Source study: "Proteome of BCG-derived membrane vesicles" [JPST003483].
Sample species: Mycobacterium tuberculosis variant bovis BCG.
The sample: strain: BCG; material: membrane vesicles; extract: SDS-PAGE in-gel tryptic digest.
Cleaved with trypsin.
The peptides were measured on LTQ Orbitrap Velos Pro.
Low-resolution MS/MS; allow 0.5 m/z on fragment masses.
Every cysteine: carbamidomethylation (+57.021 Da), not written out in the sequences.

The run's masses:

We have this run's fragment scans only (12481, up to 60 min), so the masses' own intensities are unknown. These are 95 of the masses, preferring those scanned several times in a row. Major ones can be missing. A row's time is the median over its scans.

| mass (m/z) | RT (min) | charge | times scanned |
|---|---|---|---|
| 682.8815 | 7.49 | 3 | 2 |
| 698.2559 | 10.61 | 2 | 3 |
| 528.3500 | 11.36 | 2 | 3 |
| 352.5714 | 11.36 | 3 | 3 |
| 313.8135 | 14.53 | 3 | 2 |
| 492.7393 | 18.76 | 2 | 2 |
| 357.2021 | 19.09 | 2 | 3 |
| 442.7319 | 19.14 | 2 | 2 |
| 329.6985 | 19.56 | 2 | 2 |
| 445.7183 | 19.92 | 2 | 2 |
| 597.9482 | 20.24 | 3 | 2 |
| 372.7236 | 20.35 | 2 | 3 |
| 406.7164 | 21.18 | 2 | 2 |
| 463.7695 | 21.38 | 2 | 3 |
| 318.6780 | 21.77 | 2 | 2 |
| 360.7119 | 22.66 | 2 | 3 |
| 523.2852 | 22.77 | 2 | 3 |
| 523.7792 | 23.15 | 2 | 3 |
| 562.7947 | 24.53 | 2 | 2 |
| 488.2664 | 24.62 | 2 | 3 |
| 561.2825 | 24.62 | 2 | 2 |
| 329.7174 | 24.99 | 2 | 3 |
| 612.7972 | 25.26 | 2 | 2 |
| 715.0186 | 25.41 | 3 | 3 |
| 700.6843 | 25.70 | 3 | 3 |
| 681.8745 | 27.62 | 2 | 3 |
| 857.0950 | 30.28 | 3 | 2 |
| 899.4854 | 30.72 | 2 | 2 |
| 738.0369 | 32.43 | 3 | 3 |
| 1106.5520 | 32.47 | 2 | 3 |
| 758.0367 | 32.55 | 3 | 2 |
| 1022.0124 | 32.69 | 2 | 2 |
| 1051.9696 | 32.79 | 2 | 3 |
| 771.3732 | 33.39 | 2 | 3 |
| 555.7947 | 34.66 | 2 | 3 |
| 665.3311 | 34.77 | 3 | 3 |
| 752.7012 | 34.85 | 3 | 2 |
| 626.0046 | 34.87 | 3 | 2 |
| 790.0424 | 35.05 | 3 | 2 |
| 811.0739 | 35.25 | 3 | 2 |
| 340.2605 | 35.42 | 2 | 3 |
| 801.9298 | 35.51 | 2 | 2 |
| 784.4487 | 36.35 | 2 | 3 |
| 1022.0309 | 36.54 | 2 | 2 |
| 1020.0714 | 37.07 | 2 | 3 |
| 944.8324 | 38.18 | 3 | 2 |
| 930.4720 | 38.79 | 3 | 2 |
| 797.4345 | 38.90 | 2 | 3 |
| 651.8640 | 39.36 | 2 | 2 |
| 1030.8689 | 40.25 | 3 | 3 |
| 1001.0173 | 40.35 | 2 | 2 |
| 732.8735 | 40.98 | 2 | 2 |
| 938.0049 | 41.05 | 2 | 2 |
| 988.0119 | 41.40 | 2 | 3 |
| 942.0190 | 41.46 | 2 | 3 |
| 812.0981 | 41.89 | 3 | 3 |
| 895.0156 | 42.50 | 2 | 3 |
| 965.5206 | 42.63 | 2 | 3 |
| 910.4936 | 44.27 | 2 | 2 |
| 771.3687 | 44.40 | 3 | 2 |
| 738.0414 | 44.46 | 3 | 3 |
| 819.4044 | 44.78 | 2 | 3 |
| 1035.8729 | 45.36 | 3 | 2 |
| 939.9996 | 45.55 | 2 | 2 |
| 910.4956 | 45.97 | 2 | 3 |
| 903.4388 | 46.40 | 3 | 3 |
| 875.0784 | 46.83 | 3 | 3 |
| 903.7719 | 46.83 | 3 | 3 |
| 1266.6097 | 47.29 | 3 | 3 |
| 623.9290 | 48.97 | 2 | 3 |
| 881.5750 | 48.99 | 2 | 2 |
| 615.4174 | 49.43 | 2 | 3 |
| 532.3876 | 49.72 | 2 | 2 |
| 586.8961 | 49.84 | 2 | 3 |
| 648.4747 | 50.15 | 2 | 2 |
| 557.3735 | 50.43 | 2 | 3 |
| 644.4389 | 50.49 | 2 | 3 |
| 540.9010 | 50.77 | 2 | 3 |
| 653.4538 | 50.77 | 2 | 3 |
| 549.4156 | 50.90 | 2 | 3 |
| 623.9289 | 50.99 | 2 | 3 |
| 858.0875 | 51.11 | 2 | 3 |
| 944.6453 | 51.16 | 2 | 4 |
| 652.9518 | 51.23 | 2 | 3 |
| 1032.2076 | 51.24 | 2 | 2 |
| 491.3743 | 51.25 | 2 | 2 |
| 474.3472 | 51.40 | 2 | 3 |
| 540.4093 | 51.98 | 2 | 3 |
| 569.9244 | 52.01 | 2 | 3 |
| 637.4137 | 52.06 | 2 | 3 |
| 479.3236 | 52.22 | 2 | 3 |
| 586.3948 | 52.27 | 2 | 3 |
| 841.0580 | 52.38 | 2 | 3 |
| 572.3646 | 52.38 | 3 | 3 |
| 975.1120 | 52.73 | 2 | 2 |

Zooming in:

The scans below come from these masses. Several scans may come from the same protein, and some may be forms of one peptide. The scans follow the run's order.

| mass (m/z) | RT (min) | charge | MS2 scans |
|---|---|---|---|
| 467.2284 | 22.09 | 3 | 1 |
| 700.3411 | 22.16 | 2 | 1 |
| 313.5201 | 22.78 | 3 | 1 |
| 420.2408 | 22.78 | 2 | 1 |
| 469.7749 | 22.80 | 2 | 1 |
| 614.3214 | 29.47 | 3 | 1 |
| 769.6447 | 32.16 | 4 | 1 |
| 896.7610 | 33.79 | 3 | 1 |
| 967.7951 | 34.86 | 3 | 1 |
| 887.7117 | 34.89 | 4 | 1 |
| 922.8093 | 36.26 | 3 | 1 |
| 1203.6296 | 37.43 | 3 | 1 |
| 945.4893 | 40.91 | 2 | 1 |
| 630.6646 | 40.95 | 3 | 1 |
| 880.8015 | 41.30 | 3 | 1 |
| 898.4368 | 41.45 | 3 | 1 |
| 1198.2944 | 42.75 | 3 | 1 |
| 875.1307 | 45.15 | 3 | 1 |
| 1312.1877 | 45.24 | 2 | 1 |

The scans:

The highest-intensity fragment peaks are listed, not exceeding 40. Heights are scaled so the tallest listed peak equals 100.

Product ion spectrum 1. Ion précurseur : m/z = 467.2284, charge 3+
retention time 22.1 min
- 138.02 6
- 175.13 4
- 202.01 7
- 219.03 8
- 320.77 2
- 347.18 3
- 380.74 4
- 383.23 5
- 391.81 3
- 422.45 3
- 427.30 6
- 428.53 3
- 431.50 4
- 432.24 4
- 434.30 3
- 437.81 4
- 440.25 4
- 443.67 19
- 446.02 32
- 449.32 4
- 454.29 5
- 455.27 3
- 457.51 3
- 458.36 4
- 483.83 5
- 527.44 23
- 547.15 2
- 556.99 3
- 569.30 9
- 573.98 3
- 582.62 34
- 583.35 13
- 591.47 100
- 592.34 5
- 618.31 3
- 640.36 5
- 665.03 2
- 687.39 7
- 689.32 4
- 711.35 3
Best match: AM(+15.99)QSLAAAADAAHR
Match probability: 99%
Runners-up: n/a
Source protein: Probable peptidoglycan biosynthesis protein MviN (mviN, P9WJK3)
Fragment ions: y1 at 175.13, b2 at 219.03, b3 at 347.18, b8++ at 380.74, y3 at 383.23, y8++ at 391.81, y9++ at 427.30, b4 at 434.30, y13+++ at 443.67, y4 at 454.29, y10++ at 483.83, y11++ at 527.44, y5 at 569.30, y12++ at 591.47, b6 at 618.31, y6 at 640.36, y13++ at 665.03, b7 at 689.32, y7 at 711.35

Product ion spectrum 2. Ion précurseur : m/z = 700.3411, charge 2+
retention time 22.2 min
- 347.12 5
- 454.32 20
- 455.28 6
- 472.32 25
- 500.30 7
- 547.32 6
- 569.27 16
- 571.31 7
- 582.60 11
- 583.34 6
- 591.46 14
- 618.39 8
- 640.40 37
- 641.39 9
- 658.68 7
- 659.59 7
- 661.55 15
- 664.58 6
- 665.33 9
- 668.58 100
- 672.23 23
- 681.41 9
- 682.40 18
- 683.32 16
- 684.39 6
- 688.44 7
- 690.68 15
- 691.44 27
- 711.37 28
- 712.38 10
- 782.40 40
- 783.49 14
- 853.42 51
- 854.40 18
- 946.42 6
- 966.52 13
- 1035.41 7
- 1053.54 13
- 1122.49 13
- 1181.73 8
Same neutral mass as scan 1, at another charge and at about the same time. Recurring here: that scan's b3, b6, y4, y5, y6, y7 and y12++.
Best match: AM(+15.99)QSLAAAADAAHR
Match probability: 99%
Runners-up: n/a
Source protein: Probable peptidoglycan biosynthesis protein MviN (mviN, P9WJK3)
Fragment ions: b3 at 347.12, y4 at 454.32, y4 M+1 at 455.28, b5 at 547.32, y5 at 569.27, y12++ at 591.46, b6 at 618.39, y6 at 640.40, y6 M+1 at 641.39, b7-NH3 at 672.23, p-H2O++ at 691.44, y7 at 711.37, y7 M+1 at 712.38, y8 at 782.40, y8 M+1 at 783.49, y9 at 853.42, y9 M+1 at 854.40, b10 at 946.42, y10 at 966.52, y11-H2O at 1035.41, y11 at 1053.54, y12 at 1181.73

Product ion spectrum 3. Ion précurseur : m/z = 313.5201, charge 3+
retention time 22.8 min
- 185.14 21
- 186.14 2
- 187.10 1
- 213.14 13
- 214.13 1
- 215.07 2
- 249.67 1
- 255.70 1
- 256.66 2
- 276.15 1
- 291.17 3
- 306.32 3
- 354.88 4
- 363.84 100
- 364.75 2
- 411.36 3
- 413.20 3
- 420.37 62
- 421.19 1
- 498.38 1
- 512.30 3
Best match: VLDVVHTR
Match probability: 99%
Runners-up: n/a
Source protein: Probable peptidoglycan biosynthesis protein MviN (mviN, P9WJK3)
Fragment ions: a2 at 185.14, b2 at 213.14, y5++ at 306.32, y6-H2O++ at 354.88, y6++ at 363.84, y7-H2O++ at 411.36, y3 at 413.20, y7++ at 420.37, y4 at 512.30

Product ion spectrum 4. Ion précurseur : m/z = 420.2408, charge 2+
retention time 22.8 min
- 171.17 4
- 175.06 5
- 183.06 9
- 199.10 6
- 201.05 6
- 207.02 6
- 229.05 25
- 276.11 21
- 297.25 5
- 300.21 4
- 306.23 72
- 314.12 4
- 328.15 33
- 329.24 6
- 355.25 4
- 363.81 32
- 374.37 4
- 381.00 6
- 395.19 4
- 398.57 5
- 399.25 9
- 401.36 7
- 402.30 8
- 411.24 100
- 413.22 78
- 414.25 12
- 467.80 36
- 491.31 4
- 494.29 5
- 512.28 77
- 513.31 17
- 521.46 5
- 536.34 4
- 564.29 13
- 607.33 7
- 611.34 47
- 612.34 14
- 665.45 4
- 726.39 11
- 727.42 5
Compared with scan 3, the neutral mass is about 99.07 Da lighter. The peaks in common include that scan's y3, y4, y5++ and y6++.
Best match: LDVVHTR
Match probability: 99%
Runners-up: n/a
Source protein: Probable peptidoglycan biosynthesis protein MviN (mviN, P9WJK3)
Fragment ions: y1 at 175.06, a2 at 201.05, b2 at 229.05, y2 at 276.11, a3 at 300.21, y5++ at 306.23, b3 at 328.15, y6++ at 363.81, y3-H2O at 395.19, a4 at 399.25, p-H2O++ at 411.24, y3 at 413.22, y3 M+1 at 414.25, y4-H2O at 494.29, y4 at 512.28, y4 M+1 at 513.31, a5 at 536.34, b5 at 564.29, y5 at 611.34, y5 M+1 at 612.34, b6 at 665.45, y6 at 726.39, y6 M+1 at 727.42

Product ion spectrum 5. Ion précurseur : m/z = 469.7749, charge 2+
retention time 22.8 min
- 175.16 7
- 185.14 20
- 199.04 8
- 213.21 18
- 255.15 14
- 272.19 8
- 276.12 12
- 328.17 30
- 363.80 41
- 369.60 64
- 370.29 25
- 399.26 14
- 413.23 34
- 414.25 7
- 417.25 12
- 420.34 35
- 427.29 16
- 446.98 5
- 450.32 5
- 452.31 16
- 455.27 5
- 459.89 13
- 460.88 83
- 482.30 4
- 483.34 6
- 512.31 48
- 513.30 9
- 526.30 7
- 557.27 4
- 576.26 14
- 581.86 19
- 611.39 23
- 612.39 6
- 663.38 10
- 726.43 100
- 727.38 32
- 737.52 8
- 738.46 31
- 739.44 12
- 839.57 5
Same neutral mass as scan 3, at another charge and at about the same time. The peaks in common include scan 3's b2, y3, y4, y6++ and y7++.
Best match: VLDVVHTR
Match probability: 99%
Runners-up: n/a
Source protein: Probable peptidoglycan biosynthesis protein MviN (mviN, P9WJK3)
Fragment ions: y1 at 175.16, a2 at 185.14, b2 at 213.21, y2 at 276.12, b3 at 328.17, y6++ at 363.80, a4 at 399.26, y3 at 413.23, y3 M+1 at 414.25, y7++ at 420.34, b4 at 427.29, p-H2O++ at 460.88, y4 at 512.31, y4 M+1 at 513.30, b5 at 526.30, y5 at 611.39, y5 M+1 at 612.39, b6 at 663.38, y6 at 726.43, y6 M+1 at 727.38, y7 at 839.57

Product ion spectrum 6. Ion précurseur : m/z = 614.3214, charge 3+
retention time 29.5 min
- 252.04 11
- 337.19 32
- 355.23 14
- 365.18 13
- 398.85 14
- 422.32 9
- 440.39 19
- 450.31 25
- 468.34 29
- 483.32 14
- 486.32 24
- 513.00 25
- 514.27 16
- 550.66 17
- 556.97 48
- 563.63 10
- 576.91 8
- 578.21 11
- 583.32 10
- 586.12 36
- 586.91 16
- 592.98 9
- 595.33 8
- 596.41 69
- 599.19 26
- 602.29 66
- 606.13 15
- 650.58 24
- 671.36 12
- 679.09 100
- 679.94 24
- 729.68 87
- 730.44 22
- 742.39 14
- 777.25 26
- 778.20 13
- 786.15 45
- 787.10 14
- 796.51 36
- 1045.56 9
Best match: GGSLQEVADTSPSPVGAIR
Match probability: 60%
Runners-up: another sequence or form, 40%
Source protein: Probable peptidoglycan biosynthesis protein MviN (mviN, P9WJK3), if the peptide is right
Fragment ions: y8++ at 398.85, b11-H2O++ at 514.27, y11++ at 550.66, y12-H2O++ at 576.91, y12++ at 586.12, y6-NH3 at 595.33, b7 at 671.36, b8 at 742.39, b17++ at 777.25, y8 at 796.51, b11 at 1045.56

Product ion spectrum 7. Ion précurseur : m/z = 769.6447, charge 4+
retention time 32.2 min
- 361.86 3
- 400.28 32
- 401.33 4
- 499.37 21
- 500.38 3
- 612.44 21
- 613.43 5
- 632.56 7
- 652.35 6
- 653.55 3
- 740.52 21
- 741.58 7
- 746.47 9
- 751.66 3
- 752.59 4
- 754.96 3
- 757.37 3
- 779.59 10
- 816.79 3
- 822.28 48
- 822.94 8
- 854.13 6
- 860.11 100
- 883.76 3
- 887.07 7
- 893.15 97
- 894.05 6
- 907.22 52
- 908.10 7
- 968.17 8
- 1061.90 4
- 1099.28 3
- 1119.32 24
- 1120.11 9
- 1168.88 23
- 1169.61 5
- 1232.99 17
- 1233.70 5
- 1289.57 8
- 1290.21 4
Best match: GPIAFDALREPDRESSAPPDDVQLVPGAR
Match probability: 90%
Runners-up: n/a
Source protein: Probable peptidoglycan biosynthesis protein MviN (mviN, P9WJK3)
Fragment ions: y4 at 400.28, y4 M+1 at 401.33, y5 at 499.37, y5 M+1 at 500.38, y6 at 612.44, y6 M+1 at 613.43, y12++ at 632.56, y7 at 740.52, y7 M+1 at 741.58, y15++ at 754.96, b22+++ at 779.59, b23+++ at 822.28, b24+++ at 860.11, b25+++ at 893.15, b17++ at 907.22, b20++ at 1061.90, b21++ at 1119.32, b22++ at 1168.88, b23++ at 1232.99

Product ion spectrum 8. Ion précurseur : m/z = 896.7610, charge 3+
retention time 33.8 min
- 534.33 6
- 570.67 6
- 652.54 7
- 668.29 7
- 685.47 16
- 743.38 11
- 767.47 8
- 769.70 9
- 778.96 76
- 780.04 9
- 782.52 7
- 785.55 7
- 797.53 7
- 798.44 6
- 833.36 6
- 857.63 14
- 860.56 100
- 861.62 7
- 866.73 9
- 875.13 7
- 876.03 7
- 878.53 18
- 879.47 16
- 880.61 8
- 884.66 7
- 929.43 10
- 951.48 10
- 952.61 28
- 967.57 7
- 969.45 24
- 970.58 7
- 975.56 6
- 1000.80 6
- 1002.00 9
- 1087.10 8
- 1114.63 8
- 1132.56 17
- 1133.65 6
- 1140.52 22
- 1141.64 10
Best match: VSIDGDVVLAYPATM(+15.99)PDANPQDDIR
Match probability: 90%
Runners-up: n/a
Source protein: Probable peptidoglycan biosynthesis protein MviN (mviN, P9WJK3)
Fragment ions: b7-H2O at 668.29, y6 at 743.38, b8-H2O at 767.47, y14++ at 778.96, b8 at 785.55, y7 at 857.63, y15++ at 860.56, b10-H2O at 951.48, y17++ at 952.61, b10 at 969.45, b10 M+1 at 970.58, y18++ at 1002.00, b11-H2O at 1114.63, b11 at 1132.56, b11 M+1 at 1133.65, y10 at 1140.52, y10 M+1 at 1141.64

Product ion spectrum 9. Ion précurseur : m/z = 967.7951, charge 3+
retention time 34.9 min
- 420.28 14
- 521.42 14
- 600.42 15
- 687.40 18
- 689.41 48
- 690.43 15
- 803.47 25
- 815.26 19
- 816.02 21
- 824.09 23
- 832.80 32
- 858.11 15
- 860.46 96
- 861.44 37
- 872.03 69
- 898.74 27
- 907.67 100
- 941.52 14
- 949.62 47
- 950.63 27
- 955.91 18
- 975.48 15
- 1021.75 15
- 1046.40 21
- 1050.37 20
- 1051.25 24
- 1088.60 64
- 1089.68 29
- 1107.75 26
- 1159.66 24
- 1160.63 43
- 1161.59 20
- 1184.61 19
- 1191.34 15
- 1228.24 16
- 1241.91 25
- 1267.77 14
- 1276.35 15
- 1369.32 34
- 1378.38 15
Best match: VTVFSPDGGADNPGEADLAIDGNPATSWK
Match probability: 90%
Runners-up: n/a
Source protein: Probable peptidoglycan biosynthesis protein MviN (mviN, P9WJK3)
Fragment ions: y3 at 420.28, y4 at 521.42, y6 at 689.41, y6 M+1 at 690.43, y7 or b8 at 803.47, b17++ at 815.26, y8 or b9 at 860.46, b19-H2O++ at 898.74, b19++ at 907.67, y9 at 975.48, y20++ or b21++ at 1021.75, b11 at 1046.40, y21++ or b22++ at 1050.37, y10 at 1088.60, y10 M+1 at 1089.68, y11 at 1159.66, b12 at 1160.63, b12 M+1 at 1161.59, y24++ at 1184.61, b25++ at 1191.34, y25++ at 1228.24, b26++ at 1241.91, b27-H2O++ at 1276.35, b28-H2O++ at 1369.32, b28++ at 1378.38

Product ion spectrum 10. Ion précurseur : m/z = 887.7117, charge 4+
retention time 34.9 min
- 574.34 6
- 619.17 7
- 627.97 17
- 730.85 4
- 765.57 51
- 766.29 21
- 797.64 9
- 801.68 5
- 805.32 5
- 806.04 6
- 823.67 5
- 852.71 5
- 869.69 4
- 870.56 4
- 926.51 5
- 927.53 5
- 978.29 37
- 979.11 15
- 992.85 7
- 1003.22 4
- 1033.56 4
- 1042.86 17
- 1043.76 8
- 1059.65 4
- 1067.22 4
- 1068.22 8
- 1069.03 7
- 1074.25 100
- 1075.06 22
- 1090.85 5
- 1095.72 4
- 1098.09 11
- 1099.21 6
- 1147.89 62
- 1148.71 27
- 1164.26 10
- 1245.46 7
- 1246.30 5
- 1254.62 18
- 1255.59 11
Best match: SGLAPAERDTAGQPIEPADIDRDIPFQISAVAAR
Match probability: 60%
Runners-up: another sequence or form, 40%
Source protein: Probable peptidoglycan biosynthesis protein MviN (mviN, P9WJK3), if the peptide is right
Fragment ions: y6 at 574.34, b13++ at 627.97, y21+++ at 765.57, b16++ at 797.64, y18++ at 978.29, y19++ at 1042.86, y10 at 1059.65, y30+++ at 1074.25, y21++ at 1147.89, b13 at 1254.62, b13 M+1 at 1255.59

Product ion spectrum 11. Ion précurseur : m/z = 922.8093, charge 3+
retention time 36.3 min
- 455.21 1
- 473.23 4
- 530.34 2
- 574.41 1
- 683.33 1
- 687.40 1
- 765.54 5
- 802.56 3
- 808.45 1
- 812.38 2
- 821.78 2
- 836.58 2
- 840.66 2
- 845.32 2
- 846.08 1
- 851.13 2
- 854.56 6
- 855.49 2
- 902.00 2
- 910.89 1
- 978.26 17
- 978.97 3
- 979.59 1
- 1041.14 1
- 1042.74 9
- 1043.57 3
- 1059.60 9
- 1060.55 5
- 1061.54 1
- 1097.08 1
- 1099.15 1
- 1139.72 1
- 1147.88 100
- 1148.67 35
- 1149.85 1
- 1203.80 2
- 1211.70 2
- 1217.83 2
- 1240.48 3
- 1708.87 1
Best match: DTAGQPIEPADIDRDIPFQISAVAAR
Match probability: 90%
Runners-up: n/a
Source protein: Probable peptidoglycan biosynthesis protein MviN (mviN, P9WJK3)
Fragment ions: b5 at 473.23, y10++ at 530.34, y21+++ at 765.54, b8 at 812.38, y15++ at 836.58, b16++ at 854.56, y18++ at 978.26, y19++ at 1042.74, y10 at 1059.60, y10 M+1 at 1060.55, y21++ at 1147.88, y23++ at 1240.48

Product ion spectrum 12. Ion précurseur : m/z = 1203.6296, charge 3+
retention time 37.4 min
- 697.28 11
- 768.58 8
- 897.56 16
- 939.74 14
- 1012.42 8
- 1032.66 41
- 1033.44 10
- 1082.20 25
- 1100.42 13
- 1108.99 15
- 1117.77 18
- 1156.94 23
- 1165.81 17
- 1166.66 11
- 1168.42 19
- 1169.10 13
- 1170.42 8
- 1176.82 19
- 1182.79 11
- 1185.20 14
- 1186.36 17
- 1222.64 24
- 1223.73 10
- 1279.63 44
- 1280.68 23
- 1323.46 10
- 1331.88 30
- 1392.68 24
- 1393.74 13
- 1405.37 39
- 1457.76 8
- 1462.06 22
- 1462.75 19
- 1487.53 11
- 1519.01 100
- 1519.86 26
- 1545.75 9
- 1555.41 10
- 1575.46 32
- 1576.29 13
Best match: SASTLLNLM(+15.99)QQATAVADRTEVLGPIDEAPVSAAPR
Match probability: 99%
Runners-up: n/a
Source protein: Probable peptidoglycan biosynthesis protein MviN (mviN, P9WJK3)
Fragment ions: y7 at 697.28, y8 at 768.58, y9 at 897.56, y18++ at 939.74, y10 at 1012.42, y20++ at 1032.66, y21++ at 1082.20, y22++ at 1117.77, b22++ at 1165.81, y23++ at 1168.42, b23-H2O++ at 1185.20, y12 at 1222.64, y12 M+1 at 1223.73, y13 at 1279.63, y13 M+1 at 1280.68, y26++ at 1331.88, y14 at 1392.68, y14 M+1 at 1393.74, y27++ at 1405.37, y28++ at 1462.06, y29++ at 1519.01, b15 at 1545.75, y30++ at 1575.46

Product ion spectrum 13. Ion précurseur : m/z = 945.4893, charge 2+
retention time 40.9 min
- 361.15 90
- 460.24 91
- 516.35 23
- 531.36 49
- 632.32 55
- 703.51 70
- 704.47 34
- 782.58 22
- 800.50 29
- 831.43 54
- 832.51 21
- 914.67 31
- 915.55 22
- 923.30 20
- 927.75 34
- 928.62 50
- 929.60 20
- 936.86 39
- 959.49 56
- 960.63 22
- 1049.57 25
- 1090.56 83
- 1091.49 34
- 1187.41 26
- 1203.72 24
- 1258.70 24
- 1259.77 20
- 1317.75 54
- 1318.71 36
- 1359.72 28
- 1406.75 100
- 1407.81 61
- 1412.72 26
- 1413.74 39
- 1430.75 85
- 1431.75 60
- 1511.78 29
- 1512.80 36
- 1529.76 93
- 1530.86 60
Best match: SASTLLNLMQQATAVADR
Match probability: 99%
Runners-up: n/a
Source protein: Probable peptidoglycan biosynthesis protein MviN (mviN, P9WJK3)
Fragment ions: y3 at 361.15, y4 or b5 at 460.24, y5 at 531.36, y6 at 632.32, y7 at 703.51, y7 M+1 at 704.47, b8-H2O at 782.58, b8 at 800.50, y8 at 831.43, y8 M+1 at 832.51, p-H2O++ at 936.86, y9 at 959.49, y9 M+1 at 960.63, y10 at 1090.56, y10 M+1 at 1091.49, y11 at 1203.72, b12 at 1258.70, b12 M+1 at 1259.77, y12 at 1317.75, y12 M+1 at 1318.71, b13 at 1359.72, b14-H2O or y13-H2O at 1412.72, b14-NH3 or y13-NH3 at 1413.74, y13 at 1430.75, y13 M+1 at 1431.75, b15-H2O at 1511.78, b15-NH3 at 1512.80, b15 at 1529.76, b15 M+1 at 1530.86

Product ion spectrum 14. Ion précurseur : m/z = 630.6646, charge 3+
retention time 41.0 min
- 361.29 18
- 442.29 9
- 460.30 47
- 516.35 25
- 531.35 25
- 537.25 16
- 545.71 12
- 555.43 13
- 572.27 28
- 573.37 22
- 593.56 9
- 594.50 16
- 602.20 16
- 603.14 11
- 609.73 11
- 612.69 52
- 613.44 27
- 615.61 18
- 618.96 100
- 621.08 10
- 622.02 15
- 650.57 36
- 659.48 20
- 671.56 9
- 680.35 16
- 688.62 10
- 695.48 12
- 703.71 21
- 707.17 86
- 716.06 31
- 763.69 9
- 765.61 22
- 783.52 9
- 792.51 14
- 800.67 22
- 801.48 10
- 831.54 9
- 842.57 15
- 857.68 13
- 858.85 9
The same neutral mass as scan 13, at another charge and at about the same time. The peaks in common include that scan's y3, y5 and y8.
Best match: SASTLLNLMQQATAVADR
Match probability: 90%
Runners-up: n/a
Source protein: Probable peptidoglycan biosynthesis protein MviN (mviN, P9WJK3)
Fragment ions: y3 at 361.29, b5-H2O or y4-H2O at 442.29, y4 or b5 at 460.30, y5 at 531.35, b11++ at 594.50, b12-H2O++ at 621.08, y12-H2O++ at 650.57, y12++ or a7 at 659.48, b13-H2O++ at 671.56, b13++ at 680.35, b14-H2O++ or y13-H2O++ at 707.17, y13++ or b14++ at 716.06, b15++ at 765.61, b8-NH3 at 783.52, y8 at 831.54

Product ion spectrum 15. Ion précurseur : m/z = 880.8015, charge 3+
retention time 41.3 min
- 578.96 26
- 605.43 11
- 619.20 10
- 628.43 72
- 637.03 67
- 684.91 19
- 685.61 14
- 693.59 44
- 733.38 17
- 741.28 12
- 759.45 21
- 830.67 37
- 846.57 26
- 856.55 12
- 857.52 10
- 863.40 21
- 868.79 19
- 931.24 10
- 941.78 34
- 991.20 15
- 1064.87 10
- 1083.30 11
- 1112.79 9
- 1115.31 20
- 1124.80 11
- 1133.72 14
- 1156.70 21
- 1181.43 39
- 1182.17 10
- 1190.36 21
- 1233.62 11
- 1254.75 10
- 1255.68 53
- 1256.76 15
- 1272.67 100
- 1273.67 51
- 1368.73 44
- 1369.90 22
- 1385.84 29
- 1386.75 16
Best match: QVALTFVDPQGVLPDDVLQETLSR
Match probability: 90%
Runners-up: n/a
Source protein: Probable peptidoglycan biosynthesis protein MviN (mviN, P9WJK3)
Fragment ions: b11++ at 578.96, y5 at 605.43, b12++ at 628.43, y11++ at 637.03, y12++ at 693.59, y6 at 733.38, b7 at 759.45, y7 at 846.57, b8-H2O at 856.55, y17++ at 941.78, y18++ at 991.20, y19++ at 1064.87, b20++ at 1083.30, y20++ at 1115.31, b21-H2O++ at 1124.80, b21++ at 1133.72, b11 at 1156.70, b22-H2O++ at 1181.43, b22++ at 1190.36, b23++ at 1233.62, y11-H2O at 1254.75, b12 at 1255.68, y11 at 1272.67, y11 M+1 at 1273.67, b13 at 1368.73, b13 M+1 at 1369.90, y12 at 1385.84, y12 M+1 at 1386.75

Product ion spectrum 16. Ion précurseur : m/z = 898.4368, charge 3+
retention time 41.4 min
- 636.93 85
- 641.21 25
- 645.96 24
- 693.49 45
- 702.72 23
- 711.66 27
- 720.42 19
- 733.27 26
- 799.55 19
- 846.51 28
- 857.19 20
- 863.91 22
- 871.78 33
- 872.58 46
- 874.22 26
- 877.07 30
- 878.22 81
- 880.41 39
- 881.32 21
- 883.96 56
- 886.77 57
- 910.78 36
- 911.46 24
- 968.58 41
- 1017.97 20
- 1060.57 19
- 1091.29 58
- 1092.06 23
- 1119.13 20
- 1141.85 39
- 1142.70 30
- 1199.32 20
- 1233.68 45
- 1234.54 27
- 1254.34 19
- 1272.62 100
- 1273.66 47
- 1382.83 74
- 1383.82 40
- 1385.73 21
Best match: QVALTFVDPQGVLPDDVLQETLSR with an iron(III) ion in place of three protons (+52.911 Da); the site is not settled
Match probability: 40%
Runners-up: another sequence or form, 60%
Source protein: Probable peptidoglycan biosynthesis protein MviN (mviN, P9WJK3), if the peptide is right
Fragment ions: y11++ at 636.93, b12-H2O++ at 645.96, y12++ at 693.49, b13++ at 711.66, y6 at 733.27, y7 at 846.51, y16++ at 883.96, y9 at 1060.57, y19++ at 1091.29, y20++ at 1141.85, y22++ at 1233.68, y11 at 1272.62, y11 M+1 at 1273.66, y12 at 1385.73

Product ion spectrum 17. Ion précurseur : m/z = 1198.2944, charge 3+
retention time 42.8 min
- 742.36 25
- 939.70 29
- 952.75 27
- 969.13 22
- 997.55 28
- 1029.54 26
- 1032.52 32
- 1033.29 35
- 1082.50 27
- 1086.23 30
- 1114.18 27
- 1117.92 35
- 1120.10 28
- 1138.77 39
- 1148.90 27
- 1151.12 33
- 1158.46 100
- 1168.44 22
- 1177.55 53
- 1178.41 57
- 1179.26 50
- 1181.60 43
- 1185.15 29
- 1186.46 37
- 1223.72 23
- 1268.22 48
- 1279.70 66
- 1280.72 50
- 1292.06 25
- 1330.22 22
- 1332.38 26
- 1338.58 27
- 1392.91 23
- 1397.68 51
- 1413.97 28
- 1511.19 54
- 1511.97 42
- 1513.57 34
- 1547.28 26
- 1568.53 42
Compared with scan 12, the neutral mass is about 16.01 Da lighter. Recurring here: scan 12's y13, y14, y18++, y20++, y21++, y22++ and y23++. Shifted by that mass, divided by the ion's charge: scan 12's y27++ to 1397.68, y29++ to 1511.19.
Best match: SASTLLNLMQQATAVADRTEVLGPIDEAPVSAAPR
Match probability: 90%
Runners-up: n/a
Source protein: Probable peptidoglycan biosynthesis protein MviN (mviN, P9WJK3)
Fragment ions: y18++ at 939.70, y20++ at 1032.52, y21++ at 1082.50, y22++ at 1117.92, y23++ at 1168.44, b23++ at 1186.46, y13 at 1279.70, y13 M+1 at 1280.72, y14 at 1392.91, y27++ at 1397.68, y29++ at 1511.19, b30++ at 1547.28

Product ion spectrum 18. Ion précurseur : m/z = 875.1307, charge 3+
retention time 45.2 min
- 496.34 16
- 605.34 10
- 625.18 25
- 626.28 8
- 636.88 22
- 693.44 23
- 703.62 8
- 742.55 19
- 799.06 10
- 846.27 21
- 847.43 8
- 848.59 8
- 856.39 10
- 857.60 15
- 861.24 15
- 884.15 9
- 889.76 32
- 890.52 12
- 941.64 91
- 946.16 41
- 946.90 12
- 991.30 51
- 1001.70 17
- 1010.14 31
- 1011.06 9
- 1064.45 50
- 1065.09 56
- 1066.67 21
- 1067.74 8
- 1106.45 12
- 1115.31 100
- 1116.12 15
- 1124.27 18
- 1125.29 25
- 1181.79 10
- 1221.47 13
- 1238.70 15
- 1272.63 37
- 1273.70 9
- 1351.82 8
Against scan 15, the neutral mass is about 17.01 Da lighter. The peaks in common include that scan's y7, y11, y11++, y12++, y17++, y18++, y19++ and y20++. Shifted by that mass, divided by the ion's charge: that scan's b7 to 742.55, b12 to 1238.70, b13 to 1351.82, b21++ to 1125.29, b22++ to 1181.79.
Best match: (-17.03)-QVALTFVDPQGVLPDDVLQETLSR
Match probability: 90%
Runners-up: n/a
Source protein: Probable peptidoglycan biosynthesis protein MviN (mviN, P9WJK3)
Fragment ions: b5 at 496.34, y5 at 605.34, y11++ at 636.88, y12++ at 693.44, b7 at 742.55, y7 at 846.27, y7 M+1 at 847.43, b8 at 857.60, y16++ at 884.15, b17++ at 889.76, y17++ at 941.64, b18++ at 946.16, y18++ at 991.30, b19++ at 1010.14, y19++ at 1064.45, y20++ at 1115.31, b21++ at 1125.29, b22++ at 1181.79, b12 at 1238.70, y11 at 1272.63, y11 M+1 at 1273.70, b13 at 1351.82

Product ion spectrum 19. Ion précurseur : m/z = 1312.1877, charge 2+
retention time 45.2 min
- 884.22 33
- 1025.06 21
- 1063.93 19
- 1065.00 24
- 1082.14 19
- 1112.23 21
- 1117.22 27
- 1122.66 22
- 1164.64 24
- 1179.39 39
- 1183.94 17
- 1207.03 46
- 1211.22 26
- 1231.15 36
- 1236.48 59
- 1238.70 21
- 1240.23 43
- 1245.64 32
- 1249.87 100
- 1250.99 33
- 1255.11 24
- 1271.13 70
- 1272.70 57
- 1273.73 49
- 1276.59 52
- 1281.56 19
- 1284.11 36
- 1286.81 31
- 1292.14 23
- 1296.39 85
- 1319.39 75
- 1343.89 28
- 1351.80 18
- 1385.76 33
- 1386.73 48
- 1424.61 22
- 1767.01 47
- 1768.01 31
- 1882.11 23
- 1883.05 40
Same neutral mass as scan 18, in a different charge state and at about the same time. The peaks in common include scan 18's b12, b13, y11 and y16++.
Best match: (-17.03)-QVALTFVDPQGVLPDDVLQETLSR
Match probability: 90%
Runners-up: n/a
Source protein: Probable peptidoglycan biosynthesis protein MviN (mviN, P9WJK3)
Fragment ions: y16++ at 884.22, y19++ at 1065.00, b11-NH3 at 1122.66, b12 at 1238.70, y11 at 1272.70, y11 M+1 at 1273.73, b13 at 1351.80, y12 at 1385.76, y16 at 1767.01, y16 M+1 at 1768.01, y17 at 1882.11

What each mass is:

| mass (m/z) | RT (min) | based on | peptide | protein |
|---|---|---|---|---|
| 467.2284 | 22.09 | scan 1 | AM(+15.99)QSLAAAADAAHR | mviN |
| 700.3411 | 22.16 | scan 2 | AM(+15.99)QSLAAAADAAHR | mviN |
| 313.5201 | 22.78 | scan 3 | VLDVVHTR | mviN |
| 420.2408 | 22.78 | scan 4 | LDVVHTR | mviN |
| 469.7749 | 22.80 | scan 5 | VLDVVHTR | mviN |
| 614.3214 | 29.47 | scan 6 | GGSLQEVADTSPSPVGAIR (uncertain) | mviN, if the peptide is right |
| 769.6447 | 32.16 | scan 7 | GPIAFDALREPDRESSAPPDDVQLVPGAR | mviN |
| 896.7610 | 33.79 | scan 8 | VSIDGDVVLAYPATM(+15.99)PDANPQDDIR | mviN |
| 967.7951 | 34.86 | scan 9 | VTVFSPDGGADNPGEADLAIDGNPATSWK | mviN |
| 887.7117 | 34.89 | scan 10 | SGLAPAERDTAGQPIEPADIDRDIPFQISAVAAR (uncertain) | mviN, if the peptide is right |
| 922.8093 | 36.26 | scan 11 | DTAGQPIEPADIDRDIPFQISAVAAR | mviN |
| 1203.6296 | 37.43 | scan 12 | SASTLLNLM(+15.99)QQATAVADRTEVLGPIDEAPVSAAPR | mviN |
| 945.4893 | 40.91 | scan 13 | SASTLLNLMQQATAVADR | mviN |
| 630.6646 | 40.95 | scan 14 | SASTLLNLMQQATAVADR | mviN |
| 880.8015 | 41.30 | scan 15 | QVALTFVDPQGVLPDDVLQETLSR | mviN |
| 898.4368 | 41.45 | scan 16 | QVALTFVDPQGVLPDDVLQETLSR and an iron(III) ion in place of three protons (+52.911 Da), position not fixed by the fragments (only a guess) | mviN, if the peptide is right |
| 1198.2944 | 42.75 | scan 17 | SASTLLNLMQQATAVADRTEVLGPIDEAPVSAAPR | mviN |
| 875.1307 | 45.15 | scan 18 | (-17.03)-QVALTFVDPQGVLPDDVLQETLSR | mviN |
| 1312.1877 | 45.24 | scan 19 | (-17.03)-QVALTFVDPQGVLPDDVLQETLSR | mviN |

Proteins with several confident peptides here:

- Scans 1, 2, 3, 4, 5, 7, 8, 9, 11, 12, 13, 14, 15, 17, 18 and 19: 10 peptides of Probable peptidoglycan biosynthesis protein MviN (mviN, P9WJK3). These scans cover residues 676-704, 735-758, 773-780, 811-824, 839-863, 894-919, 929-963 and 1043-1071 of its 1184 residues. Scans 6, 10 and 16 may belong here too.